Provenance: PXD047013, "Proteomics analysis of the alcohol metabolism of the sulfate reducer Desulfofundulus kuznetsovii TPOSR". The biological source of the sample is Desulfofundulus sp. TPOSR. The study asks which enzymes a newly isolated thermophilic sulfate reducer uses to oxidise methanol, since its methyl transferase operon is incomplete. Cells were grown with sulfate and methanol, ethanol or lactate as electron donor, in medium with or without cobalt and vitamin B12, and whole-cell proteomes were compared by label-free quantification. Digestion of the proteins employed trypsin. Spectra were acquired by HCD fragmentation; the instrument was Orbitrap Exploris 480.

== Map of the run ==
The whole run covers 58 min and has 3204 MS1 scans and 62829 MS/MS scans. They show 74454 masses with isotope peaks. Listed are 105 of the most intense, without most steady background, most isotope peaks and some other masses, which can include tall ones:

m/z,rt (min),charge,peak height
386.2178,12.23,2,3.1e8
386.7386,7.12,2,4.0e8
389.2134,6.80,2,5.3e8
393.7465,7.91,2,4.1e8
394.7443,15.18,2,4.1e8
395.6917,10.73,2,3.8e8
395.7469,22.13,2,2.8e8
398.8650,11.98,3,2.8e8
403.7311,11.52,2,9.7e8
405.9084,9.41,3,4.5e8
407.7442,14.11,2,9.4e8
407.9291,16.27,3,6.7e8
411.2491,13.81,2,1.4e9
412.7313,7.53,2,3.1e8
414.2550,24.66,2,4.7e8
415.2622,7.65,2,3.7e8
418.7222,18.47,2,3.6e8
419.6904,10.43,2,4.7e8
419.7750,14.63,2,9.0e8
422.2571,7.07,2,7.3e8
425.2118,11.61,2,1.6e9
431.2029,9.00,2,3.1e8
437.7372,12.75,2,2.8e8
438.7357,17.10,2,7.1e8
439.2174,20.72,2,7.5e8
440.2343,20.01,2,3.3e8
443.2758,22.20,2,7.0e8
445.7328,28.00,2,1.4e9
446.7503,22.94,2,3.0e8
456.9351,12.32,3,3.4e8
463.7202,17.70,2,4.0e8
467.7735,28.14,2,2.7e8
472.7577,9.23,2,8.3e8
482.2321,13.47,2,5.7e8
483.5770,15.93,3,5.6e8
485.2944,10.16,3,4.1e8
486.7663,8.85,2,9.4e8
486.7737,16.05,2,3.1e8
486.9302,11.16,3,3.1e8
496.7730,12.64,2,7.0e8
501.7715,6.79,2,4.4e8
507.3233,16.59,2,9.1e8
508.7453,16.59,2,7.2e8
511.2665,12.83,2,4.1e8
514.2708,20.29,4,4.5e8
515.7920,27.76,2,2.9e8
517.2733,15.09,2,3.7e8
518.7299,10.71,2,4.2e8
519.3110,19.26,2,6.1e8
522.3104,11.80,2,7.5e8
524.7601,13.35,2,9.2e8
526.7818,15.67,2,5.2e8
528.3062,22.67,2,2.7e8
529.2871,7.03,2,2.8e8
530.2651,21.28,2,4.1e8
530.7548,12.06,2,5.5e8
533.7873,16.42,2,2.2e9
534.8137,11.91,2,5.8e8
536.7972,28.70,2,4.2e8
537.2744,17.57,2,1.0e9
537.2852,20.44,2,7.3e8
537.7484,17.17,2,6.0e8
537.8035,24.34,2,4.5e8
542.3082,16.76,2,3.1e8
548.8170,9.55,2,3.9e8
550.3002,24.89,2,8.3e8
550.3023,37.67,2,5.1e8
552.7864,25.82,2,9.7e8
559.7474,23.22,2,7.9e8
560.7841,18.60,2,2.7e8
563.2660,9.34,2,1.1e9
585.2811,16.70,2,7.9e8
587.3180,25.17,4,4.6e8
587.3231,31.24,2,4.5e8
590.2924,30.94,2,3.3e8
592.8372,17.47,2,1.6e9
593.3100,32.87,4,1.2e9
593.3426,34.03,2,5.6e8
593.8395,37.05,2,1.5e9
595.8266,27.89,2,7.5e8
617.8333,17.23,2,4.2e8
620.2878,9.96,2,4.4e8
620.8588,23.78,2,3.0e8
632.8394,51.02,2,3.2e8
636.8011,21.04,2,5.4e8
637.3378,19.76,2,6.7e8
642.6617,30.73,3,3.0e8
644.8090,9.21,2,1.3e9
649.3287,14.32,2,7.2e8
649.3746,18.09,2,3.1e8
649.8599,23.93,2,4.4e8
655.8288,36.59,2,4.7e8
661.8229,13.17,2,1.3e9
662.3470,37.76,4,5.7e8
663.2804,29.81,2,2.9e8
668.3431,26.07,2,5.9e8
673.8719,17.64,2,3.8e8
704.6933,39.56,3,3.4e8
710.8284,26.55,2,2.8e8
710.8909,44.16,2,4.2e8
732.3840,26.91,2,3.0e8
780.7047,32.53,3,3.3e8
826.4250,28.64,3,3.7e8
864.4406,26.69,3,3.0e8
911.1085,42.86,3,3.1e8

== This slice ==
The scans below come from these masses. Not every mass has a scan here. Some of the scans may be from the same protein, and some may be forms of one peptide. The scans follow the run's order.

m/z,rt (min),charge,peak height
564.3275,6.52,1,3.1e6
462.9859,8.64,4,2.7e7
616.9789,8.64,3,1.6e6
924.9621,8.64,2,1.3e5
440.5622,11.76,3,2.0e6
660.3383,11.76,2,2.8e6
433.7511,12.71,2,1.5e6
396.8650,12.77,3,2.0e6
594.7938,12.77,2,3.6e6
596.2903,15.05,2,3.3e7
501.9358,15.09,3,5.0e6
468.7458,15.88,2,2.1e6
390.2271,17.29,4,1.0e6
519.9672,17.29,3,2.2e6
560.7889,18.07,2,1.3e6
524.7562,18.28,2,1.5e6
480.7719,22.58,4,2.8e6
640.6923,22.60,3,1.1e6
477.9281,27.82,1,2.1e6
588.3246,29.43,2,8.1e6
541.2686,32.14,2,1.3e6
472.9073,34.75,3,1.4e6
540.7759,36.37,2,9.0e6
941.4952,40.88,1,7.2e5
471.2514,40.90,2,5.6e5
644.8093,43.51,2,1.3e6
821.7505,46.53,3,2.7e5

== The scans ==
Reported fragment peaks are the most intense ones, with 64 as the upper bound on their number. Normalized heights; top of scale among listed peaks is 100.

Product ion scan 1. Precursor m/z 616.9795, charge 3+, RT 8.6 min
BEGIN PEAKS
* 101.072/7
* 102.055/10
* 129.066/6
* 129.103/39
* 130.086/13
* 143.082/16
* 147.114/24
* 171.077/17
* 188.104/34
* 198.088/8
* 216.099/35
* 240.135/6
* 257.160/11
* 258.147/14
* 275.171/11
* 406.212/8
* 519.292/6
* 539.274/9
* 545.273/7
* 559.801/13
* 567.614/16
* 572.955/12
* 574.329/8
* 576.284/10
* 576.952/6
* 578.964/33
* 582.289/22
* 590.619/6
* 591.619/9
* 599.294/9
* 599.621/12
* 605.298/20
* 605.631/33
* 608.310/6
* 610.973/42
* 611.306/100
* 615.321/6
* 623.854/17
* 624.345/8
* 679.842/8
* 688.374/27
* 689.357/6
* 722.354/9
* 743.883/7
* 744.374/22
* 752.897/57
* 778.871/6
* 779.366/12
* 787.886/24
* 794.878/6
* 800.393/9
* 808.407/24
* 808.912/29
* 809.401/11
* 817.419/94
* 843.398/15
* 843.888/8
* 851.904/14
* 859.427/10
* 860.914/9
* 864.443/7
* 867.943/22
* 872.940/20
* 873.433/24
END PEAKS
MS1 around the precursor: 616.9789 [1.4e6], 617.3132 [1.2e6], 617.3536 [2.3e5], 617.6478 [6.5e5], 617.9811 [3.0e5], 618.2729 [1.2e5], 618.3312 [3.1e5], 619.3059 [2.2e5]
Ions assigned:
- 147.114: y1
- 275.171: y2
- 406.212: y3
- 519.292: y4
- 559.801: y9++
- 623.854: y10++
- 688.374: y11++
- 752.897: y12++
- 817.419: y13++
- 867.943: y14++
- 578.964: y14+++
- 216.099: b2
- 722.354: b12++
- 787.886: b13++
- 851.904: b14++
- 129.103: y1-H2O
- 130.086: y1-NH3
- 257.160: y2-H2O
- 258.147: y2-NH3
- 743.883: y12-H2O++
- 744.374: y12-NH3++
- 808.407: y13-H2O++
- 808.912: y13-NH3++
- 859.427: y14-NH3++
- 198.088: b2-H2O
- 778.871: b13-H2O++
- 779.366: b13-NH3++
- 843.398: b14-NH3++
- 188.104: a2
- 610.973: prec-H2O+++
- 611.306: prec-NH3+++
- 101.072: Imm-Q
- 102.055: Imm-E
Best candidate: NTEEEKAKRDELMQK
Estimated confidence: 99%
Source protein: Formiminotetrahydrofolate cyclodeaminase (SAMN02745219_02209, A0A1M6I5P9, Desulfofundulus thermosubterraneus)

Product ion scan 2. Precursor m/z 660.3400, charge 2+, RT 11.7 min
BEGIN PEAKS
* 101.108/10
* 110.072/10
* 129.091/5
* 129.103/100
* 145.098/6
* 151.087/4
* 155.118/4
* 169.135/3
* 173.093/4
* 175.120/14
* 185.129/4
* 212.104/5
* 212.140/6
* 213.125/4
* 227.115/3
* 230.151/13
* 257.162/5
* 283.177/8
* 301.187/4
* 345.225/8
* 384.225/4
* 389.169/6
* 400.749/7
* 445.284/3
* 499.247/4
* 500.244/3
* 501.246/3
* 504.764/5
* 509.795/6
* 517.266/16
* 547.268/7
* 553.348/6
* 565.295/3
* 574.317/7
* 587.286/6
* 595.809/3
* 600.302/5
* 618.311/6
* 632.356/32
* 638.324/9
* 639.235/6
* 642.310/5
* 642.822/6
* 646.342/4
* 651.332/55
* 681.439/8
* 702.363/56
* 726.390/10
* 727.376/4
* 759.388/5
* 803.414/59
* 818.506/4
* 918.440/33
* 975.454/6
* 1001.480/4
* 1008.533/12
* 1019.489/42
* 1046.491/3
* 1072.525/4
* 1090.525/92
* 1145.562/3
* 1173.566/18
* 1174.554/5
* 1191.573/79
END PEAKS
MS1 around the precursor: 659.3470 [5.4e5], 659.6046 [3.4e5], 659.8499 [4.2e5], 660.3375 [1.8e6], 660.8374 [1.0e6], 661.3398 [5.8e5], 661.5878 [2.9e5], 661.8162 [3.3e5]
Ions assigned:
- 175.120: y1
- 345.225: y3
- 702.363: y6
- 803.414: y7
- 918.440: y8
- 1019.489: y9
- 1090.525: y10
- 1191.573: y11
- 230.151: b2
- 301.187: b3
- 517.266: b5
- 618.311: b6
- 975.454: b9
- 1145.562: b11
- 1001.480: y9-H2O
- 501.246: y9-H2O++
- 1072.525: y10-H2O
- 1173.566: y11-H2O
- 1174.554: y11-NH3
- 587.286: y11-H2O++
- 212.140: b2-H2O
- 213.125: b2-NH3
- 283.177: b3-H2O
- 384.225: b4-H2O
- 600.302: b6-H2O
- 101.108: a1
- 651.332: prec-H2O++
- 145.098: internal TA-CO
- 173.093: internal TA
- 389.169: internal TATD
Best candidate: KTATDTPMEVAR
Estimated confidence: 98%
Source protein: Formiminotetrahydrofolate cyclodeaminase (SAMN02745219_02209, A0A1M6I5P9, Desulfofundulus thermosubterraneus)

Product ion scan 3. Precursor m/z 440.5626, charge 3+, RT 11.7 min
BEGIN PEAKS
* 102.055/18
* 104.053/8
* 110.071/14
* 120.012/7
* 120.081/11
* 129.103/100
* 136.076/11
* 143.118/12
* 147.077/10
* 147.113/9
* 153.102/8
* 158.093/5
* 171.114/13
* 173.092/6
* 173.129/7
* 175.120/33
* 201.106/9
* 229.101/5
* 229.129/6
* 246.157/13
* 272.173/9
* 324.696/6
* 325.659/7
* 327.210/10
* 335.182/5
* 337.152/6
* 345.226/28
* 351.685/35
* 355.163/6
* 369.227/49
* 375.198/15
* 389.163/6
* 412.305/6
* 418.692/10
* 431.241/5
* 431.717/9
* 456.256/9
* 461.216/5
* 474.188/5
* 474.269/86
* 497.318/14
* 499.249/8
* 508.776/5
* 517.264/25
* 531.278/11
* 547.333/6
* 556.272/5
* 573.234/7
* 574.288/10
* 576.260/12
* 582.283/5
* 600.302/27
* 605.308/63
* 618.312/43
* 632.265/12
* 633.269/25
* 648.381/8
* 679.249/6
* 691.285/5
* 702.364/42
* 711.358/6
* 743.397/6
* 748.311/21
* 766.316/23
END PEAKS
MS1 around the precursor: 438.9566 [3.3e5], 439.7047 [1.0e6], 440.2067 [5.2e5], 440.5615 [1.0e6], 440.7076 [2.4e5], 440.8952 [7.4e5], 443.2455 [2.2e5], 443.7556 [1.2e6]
The same neutral mass as scan 2, in a different charge state and at about the same time. Recurring here: that scan's b5, b6, y1, y3 and y6.
Ions assigned:
- 175.120: y1
- 246.157: y2
- 345.226: y3
- 474.269: y4
- 605.308: y5
- 702.364: y6
- 351.685: y6++
- 517.264: b5
- 618.312: b6
- 158.093: y1-NH3
- 229.129: y2-NH3
- 456.256: y4-H2O
- 499.249: b5-H2O
- 600.302: b6-H2O
- 143.118: internal VA-CO
- 171.114: internal VA
- 173.092: internal TA
- 201.106: internal PM-CO
- 229.101: internal PM
- 102.055: Imm-E
- 104.053: Imm-M
Best candidate: KTATDTPMEVAR
Estimated confidence: 99%
Source protein: Formiminotetrahydrofolate cyclodeaminase (SAMN02745219_02209, A0A1M6I5P9, Desulfofundulus thermosubterraneus)

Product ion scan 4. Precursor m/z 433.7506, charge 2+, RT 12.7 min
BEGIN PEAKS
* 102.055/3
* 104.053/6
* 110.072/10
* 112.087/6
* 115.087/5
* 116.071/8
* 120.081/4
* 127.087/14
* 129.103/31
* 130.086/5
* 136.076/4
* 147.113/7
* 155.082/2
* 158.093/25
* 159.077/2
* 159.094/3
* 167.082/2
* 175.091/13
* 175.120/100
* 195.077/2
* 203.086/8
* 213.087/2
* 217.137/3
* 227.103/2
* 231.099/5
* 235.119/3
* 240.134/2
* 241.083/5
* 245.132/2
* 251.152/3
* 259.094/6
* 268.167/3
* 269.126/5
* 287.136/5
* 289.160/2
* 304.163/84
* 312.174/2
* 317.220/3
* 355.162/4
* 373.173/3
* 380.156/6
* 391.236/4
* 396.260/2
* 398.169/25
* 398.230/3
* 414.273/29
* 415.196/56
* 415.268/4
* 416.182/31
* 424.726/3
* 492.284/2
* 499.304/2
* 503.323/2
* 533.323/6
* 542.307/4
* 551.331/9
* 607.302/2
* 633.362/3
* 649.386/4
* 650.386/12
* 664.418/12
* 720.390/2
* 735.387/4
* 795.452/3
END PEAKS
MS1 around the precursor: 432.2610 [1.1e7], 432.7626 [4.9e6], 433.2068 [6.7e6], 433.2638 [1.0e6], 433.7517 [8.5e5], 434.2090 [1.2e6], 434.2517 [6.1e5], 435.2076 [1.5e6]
Ions assigned:
- 147.113: y1
- 317.220: y3
- 414.273: y4
- 551.331: y5
- 664.418: y6
- 795.452: y7
- 398.230: y7++
- 203.086: b2
- 607.302: b6
- 720.390: b7
- 129.103: y1-H2O
- 130.086: y1-NH3
- 396.260: y4-H2O
- 175.091: a2
- 104.053: Imm-M
- 110.072: Imm-H
Best candidate: AMIHPGLK
Estimated confidence: 99%
Source protein: DUF155 domain-containing protein (SAMN02745219_02335, A0A1M6IIE6, Desulfofundulus thermosubterraneus)

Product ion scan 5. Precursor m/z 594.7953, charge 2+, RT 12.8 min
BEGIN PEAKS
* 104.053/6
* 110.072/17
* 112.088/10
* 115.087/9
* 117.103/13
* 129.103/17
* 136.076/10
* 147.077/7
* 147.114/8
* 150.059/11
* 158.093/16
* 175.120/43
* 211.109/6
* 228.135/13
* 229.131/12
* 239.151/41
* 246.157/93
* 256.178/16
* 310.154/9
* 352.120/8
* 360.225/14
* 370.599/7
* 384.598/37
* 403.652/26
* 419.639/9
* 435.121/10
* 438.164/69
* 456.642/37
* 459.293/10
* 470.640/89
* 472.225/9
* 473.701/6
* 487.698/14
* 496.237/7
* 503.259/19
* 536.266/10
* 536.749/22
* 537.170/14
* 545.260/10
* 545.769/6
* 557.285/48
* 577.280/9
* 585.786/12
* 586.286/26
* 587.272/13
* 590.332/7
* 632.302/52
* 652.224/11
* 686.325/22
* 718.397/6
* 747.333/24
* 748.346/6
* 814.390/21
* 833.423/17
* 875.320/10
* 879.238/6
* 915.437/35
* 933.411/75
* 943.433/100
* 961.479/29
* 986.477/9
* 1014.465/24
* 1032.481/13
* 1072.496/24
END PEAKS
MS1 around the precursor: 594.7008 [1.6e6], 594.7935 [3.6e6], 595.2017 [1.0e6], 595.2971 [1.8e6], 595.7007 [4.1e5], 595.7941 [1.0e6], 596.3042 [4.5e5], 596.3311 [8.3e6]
Ions assigned:
- 175.120: y1
- 246.157: y2
- 632.302: y5
- 747.333: y6
- 1032.481: y8
- 557.285: b4
- 814.390: b6
- 943.433: b7
- 472.225: b7++
- 1014.465: b8
- 158.093: y1-NH3
- 229.131: y2-NH3
- 915.437: a7
- 986.477: a8
- 585.786: prec-H2O++
- 586.286: prec-NH3++
- 112.088: Imm-R-NH3
Best candidate: RREDQEEAR
Estimated confidence: 98%
Source protein: DEAD/DEAH box helicase (GFC01_00860, A0A6N7INE7, Desulfofundulus thermobenzoicus)

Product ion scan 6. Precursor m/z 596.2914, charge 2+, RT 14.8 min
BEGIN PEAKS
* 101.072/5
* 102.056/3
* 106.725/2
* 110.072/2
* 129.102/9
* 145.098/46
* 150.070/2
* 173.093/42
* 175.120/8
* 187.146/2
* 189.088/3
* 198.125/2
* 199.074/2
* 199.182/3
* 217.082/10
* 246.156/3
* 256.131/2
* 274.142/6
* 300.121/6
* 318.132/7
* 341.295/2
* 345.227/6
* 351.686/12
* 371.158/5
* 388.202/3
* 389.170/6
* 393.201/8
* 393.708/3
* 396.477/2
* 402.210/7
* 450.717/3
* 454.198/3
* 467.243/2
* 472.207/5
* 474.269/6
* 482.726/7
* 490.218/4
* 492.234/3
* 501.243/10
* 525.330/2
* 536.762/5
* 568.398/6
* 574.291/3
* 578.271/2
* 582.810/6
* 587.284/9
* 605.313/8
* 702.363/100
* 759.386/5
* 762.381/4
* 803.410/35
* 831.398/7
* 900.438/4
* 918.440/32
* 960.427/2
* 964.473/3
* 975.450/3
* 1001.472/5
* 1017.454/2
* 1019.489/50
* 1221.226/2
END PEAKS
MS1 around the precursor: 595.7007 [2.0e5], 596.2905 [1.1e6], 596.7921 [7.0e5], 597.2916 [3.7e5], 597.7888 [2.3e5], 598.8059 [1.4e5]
Relative to scan 2, the neutral mass is about 128.10 Da lighter. Recurring here: scan 2's y1, y3, y6, y7, y8 and y9. Shifted by that mass: that scan's b3 to 173.093 (b2 here), b5 to 389.170 (b4 here), b6 to 490.218 (b5 here), b11 to 1017.454 (b10 here).
Ions assigned:
- 175.120: y1
- 246.156: y2
- 345.227: y3
- 474.269: y4
- 605.313: y5
- 702.363: y6
- 351.686: y6++
- 803.410: y7
- 402.210: y7++
- 918.440: y8
- 1019.489: y9
- 173.093: b2
- 274.142: b3
- 389.170: b4
- 490.218: b5
- 1017.454: b10
- 393.201: y7-H2O++
- 900.438: y8-H2O
- 450.717: y8-H2O++
- 1001.472: y9-H2O
- 501.243: y9-H2O++
- 536.762: y10-H2O++
- 256.131: b3-H2O
- 371.158: b4-H2O
- 472.207: b5-H2O
- 145.098: a2
- 587.284: prec-H2O++
- 189.088: internal TD-CO
- 199.074: internal TD-H2O
- 217.082: internal TD
- 300.121: internal TDT-H2O
- 318.132: internal TDT
- 102.056: Imm-E
Best candidate: TATDTPMEVAR
Estimated confidence: 99%
Source protein: Formiminotetrahydrofolate cyclodeaminase (SAMN02745219_02209, A0A1M6I5P9, Desulfofundulus thermosubterraneus)

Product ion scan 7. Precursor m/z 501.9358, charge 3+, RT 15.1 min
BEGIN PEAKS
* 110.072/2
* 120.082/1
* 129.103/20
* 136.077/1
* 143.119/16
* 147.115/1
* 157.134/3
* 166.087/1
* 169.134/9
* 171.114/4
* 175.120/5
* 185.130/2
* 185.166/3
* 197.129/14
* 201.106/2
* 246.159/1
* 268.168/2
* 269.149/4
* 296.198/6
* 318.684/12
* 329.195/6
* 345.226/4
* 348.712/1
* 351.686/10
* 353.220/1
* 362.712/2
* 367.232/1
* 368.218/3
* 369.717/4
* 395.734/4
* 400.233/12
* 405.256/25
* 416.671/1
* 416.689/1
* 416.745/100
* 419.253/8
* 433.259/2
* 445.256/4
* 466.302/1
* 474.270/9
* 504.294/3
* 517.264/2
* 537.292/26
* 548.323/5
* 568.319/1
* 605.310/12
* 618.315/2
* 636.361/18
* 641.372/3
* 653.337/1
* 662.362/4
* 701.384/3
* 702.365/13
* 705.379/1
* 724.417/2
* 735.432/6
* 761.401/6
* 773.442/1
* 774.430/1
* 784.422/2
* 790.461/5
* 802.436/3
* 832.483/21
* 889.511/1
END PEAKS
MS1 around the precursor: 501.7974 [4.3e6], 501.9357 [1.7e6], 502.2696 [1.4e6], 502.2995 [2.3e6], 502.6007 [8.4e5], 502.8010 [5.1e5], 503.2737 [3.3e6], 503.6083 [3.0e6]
Against scan 3, the neutral mass is about 184.12 Da heavier. Recurring here: that scan's y1, y2, y3, y4, y5, y6 and y6++. Shifted by that mass: scan 3's b5 to 701.384 (b7 here), b6 to 802.436 (b8 here).
Ions assigned:
- 175.120: y1
- 246.159: y2
- 345.226: y3
- 474.270: y4
- 605.310: y5
- 702.365: y6
- 351.686: y6++
- 185.130: b2
- 701.384: b7
- 802.436: b8
- 296.198: b3-NH3
- 784.422: b8-H2O
- 157.134: a2
Best candidate: ALKTATDTPMEVAR
Estimated confidence: 99%
Source protein: Formiminotetrahydrofolate cyclodeaminase (SAMN02745219_02209, A0A1M6I5P9, Desulfofundulus thermosubterraneus)

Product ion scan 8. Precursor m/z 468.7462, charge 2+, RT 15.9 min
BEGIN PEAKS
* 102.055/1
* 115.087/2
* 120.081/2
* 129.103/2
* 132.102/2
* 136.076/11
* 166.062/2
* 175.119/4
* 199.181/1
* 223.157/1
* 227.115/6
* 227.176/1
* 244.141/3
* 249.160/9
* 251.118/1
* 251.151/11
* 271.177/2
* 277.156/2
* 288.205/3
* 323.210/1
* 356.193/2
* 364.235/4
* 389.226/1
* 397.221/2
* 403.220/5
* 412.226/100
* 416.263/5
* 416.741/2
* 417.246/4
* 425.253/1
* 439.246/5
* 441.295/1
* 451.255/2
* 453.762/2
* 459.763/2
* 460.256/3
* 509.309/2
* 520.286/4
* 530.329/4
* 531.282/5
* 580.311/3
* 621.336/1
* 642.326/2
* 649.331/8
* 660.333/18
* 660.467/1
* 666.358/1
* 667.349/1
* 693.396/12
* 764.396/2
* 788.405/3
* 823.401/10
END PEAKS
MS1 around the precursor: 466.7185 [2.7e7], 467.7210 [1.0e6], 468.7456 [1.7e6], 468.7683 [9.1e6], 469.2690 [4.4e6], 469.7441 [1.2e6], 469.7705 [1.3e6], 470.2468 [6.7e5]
Ions assigned:
- 175.119: y1
- 416.263: y3
- 660.333: y5
- 823.401: y6
- 277.156: b2
- 642.326: y5-H2O
- 249.160: a2
- 102.055: Imm-E
- 136.076: Imm-Y
Best candidate: LYEDLQR
Estimated confidence: 95%
Source protein: DEAD/DEAH box helicase (GFC01_00860, A0A6N7INE7, Desulfofundulus thermobenzoicus)

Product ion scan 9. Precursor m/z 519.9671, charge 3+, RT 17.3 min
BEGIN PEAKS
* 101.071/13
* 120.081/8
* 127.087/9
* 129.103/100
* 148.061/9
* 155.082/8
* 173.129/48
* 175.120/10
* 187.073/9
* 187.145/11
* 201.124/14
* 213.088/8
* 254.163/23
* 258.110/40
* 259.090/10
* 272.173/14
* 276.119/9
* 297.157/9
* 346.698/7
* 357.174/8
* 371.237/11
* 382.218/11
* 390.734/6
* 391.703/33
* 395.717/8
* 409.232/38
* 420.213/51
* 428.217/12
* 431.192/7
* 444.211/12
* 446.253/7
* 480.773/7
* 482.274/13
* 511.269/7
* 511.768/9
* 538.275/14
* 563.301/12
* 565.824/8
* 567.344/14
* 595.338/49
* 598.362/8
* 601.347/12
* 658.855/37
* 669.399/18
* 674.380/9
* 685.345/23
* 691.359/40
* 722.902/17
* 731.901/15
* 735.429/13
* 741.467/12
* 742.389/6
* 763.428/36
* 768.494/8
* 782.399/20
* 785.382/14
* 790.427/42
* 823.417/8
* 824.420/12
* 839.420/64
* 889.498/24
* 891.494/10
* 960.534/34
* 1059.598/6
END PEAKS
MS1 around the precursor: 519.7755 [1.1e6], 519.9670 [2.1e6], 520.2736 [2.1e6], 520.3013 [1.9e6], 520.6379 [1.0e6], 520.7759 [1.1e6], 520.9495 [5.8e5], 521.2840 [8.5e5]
Ions assigned:
- 563.301: y4
- 691.359: y5
- 790.427: y6
- 395.717: y6++
- 889.498: y7
- 960.534: y8
- 480.773: y8++
- 1059.598: y9
- 565.824: y10++
- 601.347: y11++
- 658.855: y12++
- 722.902: y13++
- 482.274: y13+++
- 598.362: b6
- 669.399: b7
- 129.103: y1-H2O
- 258.110: internal DAA
- 101.071: Imm-Q
Best candidate: LKDAAVAVVQERMK
Estimated confidence: 99%
Source protein: Formiminotetrahydrofolate cyclodeaminase (SAMN02745219_02209, A0A1M6I5P9, Desulfofundulus thermosubterraneus)

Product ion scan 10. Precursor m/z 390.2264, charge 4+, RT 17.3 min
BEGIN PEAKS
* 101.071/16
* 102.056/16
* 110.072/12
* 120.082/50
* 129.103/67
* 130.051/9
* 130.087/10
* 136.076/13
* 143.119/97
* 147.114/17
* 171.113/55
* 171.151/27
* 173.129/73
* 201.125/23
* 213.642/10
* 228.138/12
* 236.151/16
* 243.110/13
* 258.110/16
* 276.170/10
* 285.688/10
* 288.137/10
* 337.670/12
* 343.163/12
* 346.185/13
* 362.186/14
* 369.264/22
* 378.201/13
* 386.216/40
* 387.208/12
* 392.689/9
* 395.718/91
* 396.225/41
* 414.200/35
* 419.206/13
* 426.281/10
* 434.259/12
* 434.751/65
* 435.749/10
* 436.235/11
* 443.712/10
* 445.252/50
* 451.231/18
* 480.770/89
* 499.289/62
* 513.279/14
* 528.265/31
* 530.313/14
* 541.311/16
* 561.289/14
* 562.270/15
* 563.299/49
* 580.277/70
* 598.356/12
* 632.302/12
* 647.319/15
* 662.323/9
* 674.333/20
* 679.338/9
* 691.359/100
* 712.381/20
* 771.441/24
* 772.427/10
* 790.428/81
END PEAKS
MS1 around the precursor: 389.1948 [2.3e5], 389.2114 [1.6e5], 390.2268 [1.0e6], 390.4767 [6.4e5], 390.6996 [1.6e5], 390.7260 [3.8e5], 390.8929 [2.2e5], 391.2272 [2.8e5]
Same neutral mass as scan 9, at another charge and at about the same time. The peaks in common include that scan's b6, y4, y5, y6, y6++ and y8++.
Ions assigned:
- 147.114: y1
- 434.259: y3
- 563.299: y4
- 691.359: y5
- 346.185: y5++
- 790.428: y6
- 395.718: y6++
- 445.252: y7++
- 480.770: y8++
- 499.289: b5
- 598.356: b6
- 129.103: y1-H2O
- 130.087: y1-NH3
- 674.333: y5-NH3
- 337.670: y5-NH3++
- 772.427: y6-H2O
- 387.208: y6-NH3++
- 258.110: internal DAA
- 513.279: internal VQER
- 101.071: Imm-Q
- 102.056: Imm-E
Best candidate: LKDAAVAVVQERMK
Estimated confidence: 99%
Source protein: Formiminotetrahydrofolate cyclodeaminase (SAMN02745219_02209, A0A1M6I5P9, Desulfofundulus thermosubterraneus)

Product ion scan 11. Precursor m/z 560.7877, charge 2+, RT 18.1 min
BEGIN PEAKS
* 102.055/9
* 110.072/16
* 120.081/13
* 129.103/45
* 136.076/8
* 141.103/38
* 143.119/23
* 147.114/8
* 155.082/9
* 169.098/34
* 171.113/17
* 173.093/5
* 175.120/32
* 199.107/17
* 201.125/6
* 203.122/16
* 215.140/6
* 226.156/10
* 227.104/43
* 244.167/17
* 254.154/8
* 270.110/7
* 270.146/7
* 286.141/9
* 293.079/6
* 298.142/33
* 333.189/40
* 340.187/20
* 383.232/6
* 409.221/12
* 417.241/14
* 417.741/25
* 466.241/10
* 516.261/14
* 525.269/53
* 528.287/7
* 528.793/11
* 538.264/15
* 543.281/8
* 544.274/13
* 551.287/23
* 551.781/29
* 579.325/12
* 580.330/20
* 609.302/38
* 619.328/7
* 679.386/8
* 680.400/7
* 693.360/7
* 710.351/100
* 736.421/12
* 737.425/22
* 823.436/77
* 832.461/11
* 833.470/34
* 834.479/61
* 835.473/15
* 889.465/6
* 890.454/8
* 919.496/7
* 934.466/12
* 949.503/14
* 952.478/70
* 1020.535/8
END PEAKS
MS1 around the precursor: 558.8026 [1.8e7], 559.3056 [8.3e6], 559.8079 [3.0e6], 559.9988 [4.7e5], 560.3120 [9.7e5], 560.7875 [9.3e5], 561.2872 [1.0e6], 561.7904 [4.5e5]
Ions assigned:
- 175.120: y1
- 409.221: y3
- 538.264: y4
- 609.302: y5
- 710.351: y6
- 823.436: y7
- 952.478: y8
- 525.269: y9++
- 169.098: b2
- 298.142: b3
- 934.466: y8-H2O
- 516.261: y9-H2O++
- 141.103: a2
- 270.146: a3
- 551.781: prec-H2O++
- 155.082: internal TA-H2O
- 173.093: internal TA
- 199.107: internal PE-CO
- 215.140: internal LT
- 227.104: internal PE
- 340.187: internal PEL
- 102.055: Imm-E
- 136.076: Imm-Y
Best candidate: APELTAEYAR
Estimated confidence: 99%
Source protein: N5-carboxyaminoimidazole ribonucleotide mutase (purE, A0A1M6IVV6, Desulfofundulus thermosubterraneus)

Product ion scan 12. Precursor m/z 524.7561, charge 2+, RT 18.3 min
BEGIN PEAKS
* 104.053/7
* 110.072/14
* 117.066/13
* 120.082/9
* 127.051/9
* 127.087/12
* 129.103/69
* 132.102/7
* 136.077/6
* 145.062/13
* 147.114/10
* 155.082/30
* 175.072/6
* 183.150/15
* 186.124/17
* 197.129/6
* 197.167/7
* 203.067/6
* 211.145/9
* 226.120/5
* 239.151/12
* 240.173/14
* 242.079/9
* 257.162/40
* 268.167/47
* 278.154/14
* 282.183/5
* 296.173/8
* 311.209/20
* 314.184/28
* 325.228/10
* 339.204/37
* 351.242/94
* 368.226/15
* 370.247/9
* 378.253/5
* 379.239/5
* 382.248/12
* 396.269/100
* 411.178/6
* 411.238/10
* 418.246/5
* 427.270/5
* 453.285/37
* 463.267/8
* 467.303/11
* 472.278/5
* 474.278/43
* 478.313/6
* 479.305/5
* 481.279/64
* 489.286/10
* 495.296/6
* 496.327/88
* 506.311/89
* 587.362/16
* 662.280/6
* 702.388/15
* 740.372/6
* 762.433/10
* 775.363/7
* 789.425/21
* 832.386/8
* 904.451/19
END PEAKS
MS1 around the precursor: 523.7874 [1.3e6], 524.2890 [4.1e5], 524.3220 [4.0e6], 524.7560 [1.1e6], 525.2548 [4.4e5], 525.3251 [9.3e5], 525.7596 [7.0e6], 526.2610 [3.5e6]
Ions assigned:
- 147.114: y1
- 278.154: y2
- 474.278: y4
- 587.362: y5
- 702.388: y6
- 789.425: y7
- 904.451: y8
- 145.062: b2
- 129.103: y1-H2O
- 127.051: b2-H2O
- 242.079: b3-H2O
- 117.066: a2
- 104.053: Imm-M
Best candidate: GSDSDLPVMK
Estimated confidence: 90%
Source protein: N5-carboxyaminoimidazole ribonucleotide mutase (purE, A0A1M6IVV6, Desulfofundulus thermosubterraneus)

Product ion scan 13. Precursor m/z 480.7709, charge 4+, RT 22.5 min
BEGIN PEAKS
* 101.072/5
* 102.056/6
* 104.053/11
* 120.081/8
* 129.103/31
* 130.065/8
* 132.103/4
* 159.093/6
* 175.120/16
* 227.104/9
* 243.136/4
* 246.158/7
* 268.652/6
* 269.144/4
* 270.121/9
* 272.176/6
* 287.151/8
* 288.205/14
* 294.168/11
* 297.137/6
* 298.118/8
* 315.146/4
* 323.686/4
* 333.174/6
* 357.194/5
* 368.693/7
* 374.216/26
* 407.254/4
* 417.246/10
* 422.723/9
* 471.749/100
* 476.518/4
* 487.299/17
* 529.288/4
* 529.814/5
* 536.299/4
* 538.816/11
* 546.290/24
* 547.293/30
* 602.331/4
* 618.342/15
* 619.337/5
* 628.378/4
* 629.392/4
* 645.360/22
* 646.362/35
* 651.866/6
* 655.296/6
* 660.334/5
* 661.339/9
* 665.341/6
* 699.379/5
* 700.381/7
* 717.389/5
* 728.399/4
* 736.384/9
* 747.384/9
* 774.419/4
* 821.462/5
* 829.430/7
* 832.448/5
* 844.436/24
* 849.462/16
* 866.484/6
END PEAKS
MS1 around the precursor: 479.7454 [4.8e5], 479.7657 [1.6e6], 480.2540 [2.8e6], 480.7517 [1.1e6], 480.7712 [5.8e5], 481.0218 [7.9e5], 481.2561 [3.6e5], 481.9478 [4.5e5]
Ions assigned:
- 175.120: y1
- 246.158: y2
- 374.216: y3
- 487.299: y4
- 618.342: y5
- 747.384: y6
- 844.436: y7
- 422.723: y7++
- 294.168: b2
- 407.254: b3
- 536.299: b4
- 268.652: b4++
- 665.341: b5
- 333.174: b5++
- 736.384: b6
- 368.693: b6++
- 849.462: b7
- 538.816: b9++
- 651.866: b11++
- 717.389: b12++
- 357.194: y3-NH3
- 529.814: b9-H2O++
- 821.462: a7
- 476.518: prec-NH3++++
- 101.072: Imm-Q
- 102.056: Imm-E
- 104.053: Imm-M
Best candidate: RHLEEALKVPEMIQAR
Estimated confidence: 99%
Source protein: Tetratricopeptide repeat-containing protein (SAMN02745219_01555, A0A1M6FUH9, Desulfofundulus thermosubterraneus)

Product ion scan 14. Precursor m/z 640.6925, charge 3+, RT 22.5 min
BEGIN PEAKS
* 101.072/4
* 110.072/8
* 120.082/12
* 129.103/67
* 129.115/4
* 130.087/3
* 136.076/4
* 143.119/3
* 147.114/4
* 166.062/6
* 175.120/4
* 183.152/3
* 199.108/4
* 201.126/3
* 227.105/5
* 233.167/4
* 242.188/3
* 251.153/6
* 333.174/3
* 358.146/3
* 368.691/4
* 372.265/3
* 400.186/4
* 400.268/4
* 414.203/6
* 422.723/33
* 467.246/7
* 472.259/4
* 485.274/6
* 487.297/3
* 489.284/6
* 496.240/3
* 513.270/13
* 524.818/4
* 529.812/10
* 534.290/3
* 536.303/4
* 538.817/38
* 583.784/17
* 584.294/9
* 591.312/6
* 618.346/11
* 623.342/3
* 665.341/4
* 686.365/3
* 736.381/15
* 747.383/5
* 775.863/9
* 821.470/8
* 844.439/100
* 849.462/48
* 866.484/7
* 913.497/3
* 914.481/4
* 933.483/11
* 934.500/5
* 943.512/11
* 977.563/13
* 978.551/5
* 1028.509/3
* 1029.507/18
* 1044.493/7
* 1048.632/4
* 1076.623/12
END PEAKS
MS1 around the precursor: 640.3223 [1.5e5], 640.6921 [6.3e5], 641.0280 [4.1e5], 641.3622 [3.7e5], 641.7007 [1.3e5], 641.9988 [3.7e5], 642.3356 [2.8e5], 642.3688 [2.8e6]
The same neutral mass as scan 13, at another charge and at about the same time. Shared peaks include scan 13's b7, b9++, y1, y4, y5, y6, y7 and y7++.
Ions assigned:
- 175.120: y1
- 487.297: y4
- 618.346: y5
- 747.383: y6
- 844.439: y7
- 422.723: y7++
- 943.512: y8
- 472.259: y8++
- 536.303: b4
- 665.341: b5
- 333.174: b5++
- 736.381: b6
- 368.691: b6++
- 849.462: b7
- 977.563: b8
- 489.284: b8++
- 1076.623: b9
- 538.817: b9++
- 414.203: y7-NH3++
- 529.812: b9-H2O++
- 129.115: a1
- 821.470: a7
- 1048.632: a9
- 199.108: internal PE-CO
- 227.105: internal PE
- 242.188: internal LK
- 251.153: internal HL
- 358.146: internal PEM
- 101.072: Imm-Q
- 110.072: Imm-H
Best candidate: RHLEEALKVPEMIQAR
Estimated confidence: 99%
Source protein: Tetratricopeptide repeat-containing protein (SAMN02745219_01555, A0A1M6FUH9, Desulfofundulus thermosubterraneus)

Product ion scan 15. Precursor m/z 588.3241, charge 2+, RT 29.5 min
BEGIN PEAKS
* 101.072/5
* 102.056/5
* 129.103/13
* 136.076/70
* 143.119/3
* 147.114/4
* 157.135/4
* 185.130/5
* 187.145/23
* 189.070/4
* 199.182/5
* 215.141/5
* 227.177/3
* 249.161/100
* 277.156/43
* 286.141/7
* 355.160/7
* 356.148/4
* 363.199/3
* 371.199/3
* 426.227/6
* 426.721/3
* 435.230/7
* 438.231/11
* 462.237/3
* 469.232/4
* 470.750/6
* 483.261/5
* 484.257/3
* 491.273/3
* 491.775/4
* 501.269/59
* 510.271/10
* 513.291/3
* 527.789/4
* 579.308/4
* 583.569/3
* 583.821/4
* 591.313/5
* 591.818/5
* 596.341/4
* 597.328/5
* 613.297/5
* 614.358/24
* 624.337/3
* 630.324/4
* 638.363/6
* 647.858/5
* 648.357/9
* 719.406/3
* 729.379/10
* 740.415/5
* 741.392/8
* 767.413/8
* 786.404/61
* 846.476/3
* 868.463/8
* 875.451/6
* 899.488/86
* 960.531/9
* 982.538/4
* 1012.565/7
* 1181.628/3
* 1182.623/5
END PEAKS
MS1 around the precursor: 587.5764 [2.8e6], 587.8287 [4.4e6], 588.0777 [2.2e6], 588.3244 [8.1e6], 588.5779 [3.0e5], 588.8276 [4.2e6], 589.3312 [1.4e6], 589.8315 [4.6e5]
Ions assigned:
- 147.114: y1
- 501.269: y5
- 614.358: y6
- 729.379: y7
- 786.404: y8
- 899.488: y9
- 1012.565: y10
- 277.156: b2
- 129.103: y1-H2O
- 483.261: y5-H2O
- 596.341: y6-H2O
- 597.328: y6-NH3
- 249.161: a2
- 199.182: internal LL-CO
- 227.177: internal LL
- 286.141: internal LGD
- 355.160: internal PGAE
- 102.056: Imm-E
- 136.076: Imm-Y
Best candidate: YLLGDLPGAEK
Estimated confidence: 99%
Source protein: Tetratricopeptide repeat-containing protein (SAMN02745219_01555, A0A1M6FUH9, Desulfofundulus thermosubterraneus)

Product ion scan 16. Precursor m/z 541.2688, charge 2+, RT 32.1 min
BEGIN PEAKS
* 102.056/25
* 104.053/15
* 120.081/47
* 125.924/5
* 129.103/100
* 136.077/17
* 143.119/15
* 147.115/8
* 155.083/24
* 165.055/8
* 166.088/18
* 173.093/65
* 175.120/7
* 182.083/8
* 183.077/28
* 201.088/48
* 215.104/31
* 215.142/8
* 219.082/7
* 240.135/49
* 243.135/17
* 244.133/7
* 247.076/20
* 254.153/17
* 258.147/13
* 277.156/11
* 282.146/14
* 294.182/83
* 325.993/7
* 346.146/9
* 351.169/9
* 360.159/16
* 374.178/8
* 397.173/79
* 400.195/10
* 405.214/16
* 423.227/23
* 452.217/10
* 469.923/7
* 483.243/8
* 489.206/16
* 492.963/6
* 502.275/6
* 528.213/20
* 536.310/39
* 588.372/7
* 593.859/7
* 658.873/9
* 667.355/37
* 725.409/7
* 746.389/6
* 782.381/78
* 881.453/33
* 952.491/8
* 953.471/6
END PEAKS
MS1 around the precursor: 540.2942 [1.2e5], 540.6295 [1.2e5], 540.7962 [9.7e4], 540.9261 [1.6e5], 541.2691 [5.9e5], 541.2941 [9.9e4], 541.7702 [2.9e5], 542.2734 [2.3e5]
Ions assigned:
- 166.088: y1
- 294.182: y2
- 423.227: y3
- 536.310: y4
- 667.355: y5
- 782.381: y6
- 881.453: y7
- 952.491: y8
- 201.088: b2
- 277.156: y2-NH3
- 405.214: y3-H2O
- 183.077: b2-H2O
- 282.146: b3-H2O
- 397.173: b4-H2O
- 528.213: b5-H2O
- 102.056: a1
- 173.093: a2
- 215.104: internal VD
- 215.142: internal LE-CO
- 219.082: internal DM-CO
- 240.135: internal EK-H2O
- 243.135: internal LE
- 247.076: internal DM
- 258.147: internal EK
- 346.146: internal VDM
- 360.159: internal DML
- 374.178: internal MLE
- 489.206: internal DMLE
- 502.275: internal MLEK
- 104.053: Imm-M
- 120.081: Imm-F
Best candidate: EAVDMLEKF
Estimated confidence: 99%
Source protein: N5-carboxyaminoimidazole ribonucleotide mutase (purE, A0A1M6IVV6, Desulfofundulus thermosubterraneus)

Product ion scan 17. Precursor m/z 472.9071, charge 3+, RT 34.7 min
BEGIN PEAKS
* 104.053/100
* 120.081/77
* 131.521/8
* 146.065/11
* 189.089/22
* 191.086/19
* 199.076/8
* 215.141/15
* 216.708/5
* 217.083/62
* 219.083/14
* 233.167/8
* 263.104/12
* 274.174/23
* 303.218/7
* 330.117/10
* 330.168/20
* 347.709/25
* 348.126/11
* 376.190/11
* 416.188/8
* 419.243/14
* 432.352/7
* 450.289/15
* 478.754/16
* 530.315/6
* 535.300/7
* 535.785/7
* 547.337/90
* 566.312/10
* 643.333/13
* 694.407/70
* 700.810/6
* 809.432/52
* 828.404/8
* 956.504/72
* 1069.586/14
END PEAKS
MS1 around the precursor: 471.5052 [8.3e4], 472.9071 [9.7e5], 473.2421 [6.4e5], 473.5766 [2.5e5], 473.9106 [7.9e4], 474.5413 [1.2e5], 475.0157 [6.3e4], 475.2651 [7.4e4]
Ions assigned:
- 303.218: y2
- 450.289: y3
- 547.337: y4
- 274.174: y4++
- 694.407: y5
- 347.709: y5++
- 809.432: y6
- 956.504: y7
- 478.754: y7++
- 1069.586: y8
- 535.300: y8++
- 643.333: y10++
- 219.083: b2
- 348.126: b3
- 530.315: y4-NH3
- 330.117: b3-H2O
- 191.086: a2
- 189.089: internal SE-CO
- 217.083: internal SE
- 263.104: internal FD
- 330.168: internal SEI
- 376.190: internal IFD
- 104.053: Imm-M
- 120.081: Imm-F
Best candidate: MSEIFDFPFRK
Estimated confidence: 99%
Source protein: Formiminotetrahydrofolate cyclodeaminase (SAMN02745219_02209, A0A1M6I5P9, Desulfofundulus thermosubterraneus)

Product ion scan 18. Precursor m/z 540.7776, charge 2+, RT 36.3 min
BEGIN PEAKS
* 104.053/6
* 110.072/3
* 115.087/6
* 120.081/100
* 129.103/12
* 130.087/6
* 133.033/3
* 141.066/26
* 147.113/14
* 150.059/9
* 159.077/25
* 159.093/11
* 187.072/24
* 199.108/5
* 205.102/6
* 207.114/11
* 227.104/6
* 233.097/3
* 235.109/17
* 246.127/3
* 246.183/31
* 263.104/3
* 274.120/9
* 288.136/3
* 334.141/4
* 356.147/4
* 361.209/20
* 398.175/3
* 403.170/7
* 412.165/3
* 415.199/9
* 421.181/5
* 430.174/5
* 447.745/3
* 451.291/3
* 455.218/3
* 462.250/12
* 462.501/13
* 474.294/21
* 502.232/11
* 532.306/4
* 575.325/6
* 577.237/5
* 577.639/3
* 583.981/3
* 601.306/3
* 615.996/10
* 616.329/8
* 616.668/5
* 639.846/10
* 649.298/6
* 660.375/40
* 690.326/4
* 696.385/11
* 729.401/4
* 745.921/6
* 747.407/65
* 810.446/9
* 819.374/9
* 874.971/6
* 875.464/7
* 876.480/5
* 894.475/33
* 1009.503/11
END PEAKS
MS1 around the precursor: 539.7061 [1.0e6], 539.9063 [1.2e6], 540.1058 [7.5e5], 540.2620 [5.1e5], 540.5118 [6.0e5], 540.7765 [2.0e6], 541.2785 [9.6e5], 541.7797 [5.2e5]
Ions assigned:
- 147.113: y1
- 246.183: y2
- 361.209: y3
- 474.294: y4
- 660.375: y5
- 747.407: y6
- 894.475: y7
- 447.745: y7++
- 1009.503: y8
- 187.072: b2
- 334.141: b3
- 129.103: y1-H2O
- 130.087: y1-NH3
- 729.401: y6-H2O
- 159.077: a2
- 207.114: internal FS-CO
- 235.109: internal FS
- 263.104: internal DF
- 274.120: internal SW
- 415.199: internal WLD
- 502.232: internal SWLD
- 120.081: Imm-F
- 159.093: Imm-W
Best candidate: ADFSWLDVK
Estimated confidence: 99%
Source protein: Bacterial spore germination immunoglobulin-like domain-containing protein (GFC01_12080, A0A6N7IS71, Desulfofundulus thermobenzoicus)

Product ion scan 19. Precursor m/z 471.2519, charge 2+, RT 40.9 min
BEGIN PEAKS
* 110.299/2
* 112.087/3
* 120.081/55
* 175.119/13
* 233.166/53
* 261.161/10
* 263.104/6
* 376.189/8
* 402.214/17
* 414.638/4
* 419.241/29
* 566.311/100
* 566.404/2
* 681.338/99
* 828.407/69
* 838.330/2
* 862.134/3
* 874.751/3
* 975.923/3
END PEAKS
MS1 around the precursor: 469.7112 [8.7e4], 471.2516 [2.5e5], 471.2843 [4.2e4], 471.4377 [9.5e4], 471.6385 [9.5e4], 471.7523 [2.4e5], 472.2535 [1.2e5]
Ions assigned:
- 175.119: y1
- 419.241: y3
- 566.311: y4
- 681.338: y5
- 828.407: y6
- 261.161: b2
- 376.189: b3
- 402.214: y3-NH3
- 233.166: a2
- 263.104: internal FD
- 112.087: Imm-R-NH3
- 120.081: Imm-F
Best candidate: IFDFPFR
Estimated confidence: 99%
Source protein: Formiminotetrahydrofolate cyclodeaminase (SAMN02745219_02209, A0A1M6I5P9, Desulfofundulus thermosubterraneus)

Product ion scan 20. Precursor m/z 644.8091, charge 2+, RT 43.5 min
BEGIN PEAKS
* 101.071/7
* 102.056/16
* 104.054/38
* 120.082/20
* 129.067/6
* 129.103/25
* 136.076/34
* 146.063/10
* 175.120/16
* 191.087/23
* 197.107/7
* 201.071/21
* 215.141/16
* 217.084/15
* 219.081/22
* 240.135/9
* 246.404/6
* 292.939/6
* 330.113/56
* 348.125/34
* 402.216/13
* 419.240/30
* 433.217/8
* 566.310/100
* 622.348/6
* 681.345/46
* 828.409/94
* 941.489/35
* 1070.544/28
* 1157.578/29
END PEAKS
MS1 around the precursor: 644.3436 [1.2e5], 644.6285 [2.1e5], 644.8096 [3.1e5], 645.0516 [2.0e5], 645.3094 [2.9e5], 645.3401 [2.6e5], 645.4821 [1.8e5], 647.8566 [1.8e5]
Compared with scan 17, the neutral mass is about 128.10 Da lighter. Shared peaks include scan 17's b2 and b3. Shifted by that mass: that scan's y2 to 175.120 (y1 here), y4 to 419.240 (y3 here), y5 to 566.310 (y4 here), y6 to 681.345 (y5 here), y7 to 828.409 (y6 here).
Ions assigned:
- 175.120: y1
- 419.240: y3
- 566.310: y4
- 681.345: y5
- 828.409: y6
- 941.489: y7
- 1070.544: y8
- 1157.578: y9
- 219.081: b2
- 348.125: b3
- 402.216: y3-NH3
- 201.071: b2-H2O
- 330.113: b3-H2O
- 191.087: a2
- 217.084: internal SE
- 102.056: Imm-E
- 104.054: Imm-M
- 120.082: Imm-F
Best candidate: MSEIFDFPFR
Estimated confidence: 99%
Source protein: Formiminotetrahydrofolate cyclodeaminase (SAMN02745219_02209, A0A1M6I5P9, Desulfofundulus thermosubterraneus)

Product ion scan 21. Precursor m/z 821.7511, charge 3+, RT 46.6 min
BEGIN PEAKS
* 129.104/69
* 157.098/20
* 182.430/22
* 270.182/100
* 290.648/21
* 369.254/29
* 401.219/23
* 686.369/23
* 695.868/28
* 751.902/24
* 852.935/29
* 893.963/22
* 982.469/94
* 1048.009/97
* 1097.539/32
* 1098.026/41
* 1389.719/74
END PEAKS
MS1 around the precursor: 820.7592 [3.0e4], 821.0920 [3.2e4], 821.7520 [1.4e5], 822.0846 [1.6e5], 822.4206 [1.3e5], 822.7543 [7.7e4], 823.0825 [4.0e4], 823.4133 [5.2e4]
Ions assigned:
- 1389.719: y12
- 751.902: y13++
- 852.935: y15++
- 982.469: y18++
- 1048.009: y19++
- 1097.539: y20++
- 157.098: b2
- 270.182: b3
- 369.254: b4
- 686.369: y12-H2O++
- 129.104: a2
Best candidate: VGIVMGSDSDLPVMKEAVDMLEK
Estimated confidence: 90%
Source protein: N5-carboxyaminoimidazole ribonucleotide mutase (purE, A0A1M6IVV6, Desulfofundulus thermosubterraneus)

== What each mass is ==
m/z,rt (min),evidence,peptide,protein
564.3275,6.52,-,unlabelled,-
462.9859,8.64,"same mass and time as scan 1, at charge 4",NTEEEKAKRDELMQK,Formiminotetrahydrofolate cyclodeaminase (A0A1M6I5P9)
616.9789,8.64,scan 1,NTEEEKAKRDELMQK,Formiminotetrahydrofolate cyclodeaminase (A0A1M6I5P9)
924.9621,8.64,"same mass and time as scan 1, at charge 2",NTEEEKAKRDELMQK,Formiminotetrahydrofolate cyclodeaminase (A0A1M6I5P9)
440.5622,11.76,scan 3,KTATDTPMEVAR,Formiminotetrahydrofolate cyclodeaminase (A0A1M6I5P9)
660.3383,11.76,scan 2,KTATDTPMEVAR,Formiminotetrahydrofolate cyclodeaminase (A0A1M6I5P9)
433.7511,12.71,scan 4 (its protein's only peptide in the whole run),AMIHPGLK,DUF155 domain-containing protein (A0A1M6IIE6) (rests on one peptide)
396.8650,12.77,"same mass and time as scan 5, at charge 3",RREDQEEAR,DEAD/DEAH box helicase (A0A6N7INE7)
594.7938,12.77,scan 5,RREDQEEAR,DEAD/DEAH box helicase (A0A6N7INE7)
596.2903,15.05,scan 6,TATDTPMEVAR,Formiminotetrahydrofolate cyclodeaminase (A0A1M6I5P9)
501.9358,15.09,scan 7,ALKTATDTPMEVAR,Formiminotetrahydrofolate cyclodeaminase (A0A1M6I5P9)
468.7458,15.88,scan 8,LYEDLQR,DEAD/DEAH box helicase (A0A6N7INE7)
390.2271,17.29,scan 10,LKDAAVAVVQERMK,Formiminotetrahydrofolate cyclodeaminase (A0A1M6I5P9)
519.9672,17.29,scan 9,LKDAAVAVVQERMK,Formiminotetrahydrofolate cyclodeaminase (A0A1M6I5P9)
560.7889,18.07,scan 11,APELTAEYAR,purE
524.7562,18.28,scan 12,GSDSDLPVMK,purE
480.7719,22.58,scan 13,RHLEEALKVPEMIQAR,Tetratricopeptide repeat-containing protein (A0A1M6FUH9)
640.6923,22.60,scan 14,RHLEEALKVPEMIQAR,Tetratricopeptide repeat-containing protein (A0A1M6FUH9)
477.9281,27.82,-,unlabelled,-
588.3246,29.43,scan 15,YLLGDLPGAEK,Tetratricopeptide repeat-containing protein (A0A1M6FUH9)
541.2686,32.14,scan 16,EAVDMLEKF,purE
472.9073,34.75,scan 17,MSEIFDFPFRK,Formiminotetrahydrofolate cyclodeaminase (A0A1M6I5P9)
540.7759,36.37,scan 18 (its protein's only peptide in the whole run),ADFSWLDVK,Bacterial spore germination immunoglobulin-like domain-containing protein (A0A6N7IS71) (rests on one peptide)
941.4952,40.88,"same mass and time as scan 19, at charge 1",IFDFPFR,Formiminotetrahydrofolate cyclodeaminase (A0A1M6I5P9)
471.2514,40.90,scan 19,IFDFPFR,Formiminotetrahydrofolate cyclodeaminase (A0A1M6I5P9)
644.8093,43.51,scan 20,MSEIFDFPFR,Formiminotetrahydrofolate cyclodeaminase (A0A1M6I5P9)
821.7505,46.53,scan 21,VGIVMGSDSDLPVMKEAVDMLEK,purE

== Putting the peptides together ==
- Scans 1, 2, 3, 6, 7, 9, 10, 17, 19 and 20: 8 peptides of Formiminotetrahydrofolate cyclodeaminase (SAMN02745219_02209, A0A1M6I5P9, Desulfofundulus thermosubterraneus). These scans cover residues 1-11, 97-125 and 197-210 of its 210 residues.
- Scans 5 and 8: 2 peptides of DEAD/DEAH box helicase (GFC01_00860, A0A6N7INE7, Desulfofundulus thermobenzoicus). These scans cover residues 682-688 and 1142-1150 of its 1671 residues.
- Scans 11, 12, 16 and 21: 4 peptides of N5-carboxyaminoimidazole ribonucleotide mutase (purE, A0A1M6IVV6, Desulfofundulus thermosubterraneus). These scans cover residues 6-29 and 43-52 of its 177 residues.
- Scans 13, 14 and 15: 2 peptides of Tetratricopeptide repeat-containing protein (SAMN02745219_01555, A0A1M6FUH9, Desulfofundulus thermosubterraneus). These scans cover residues 191-206 and 239-249 of its 310 residues.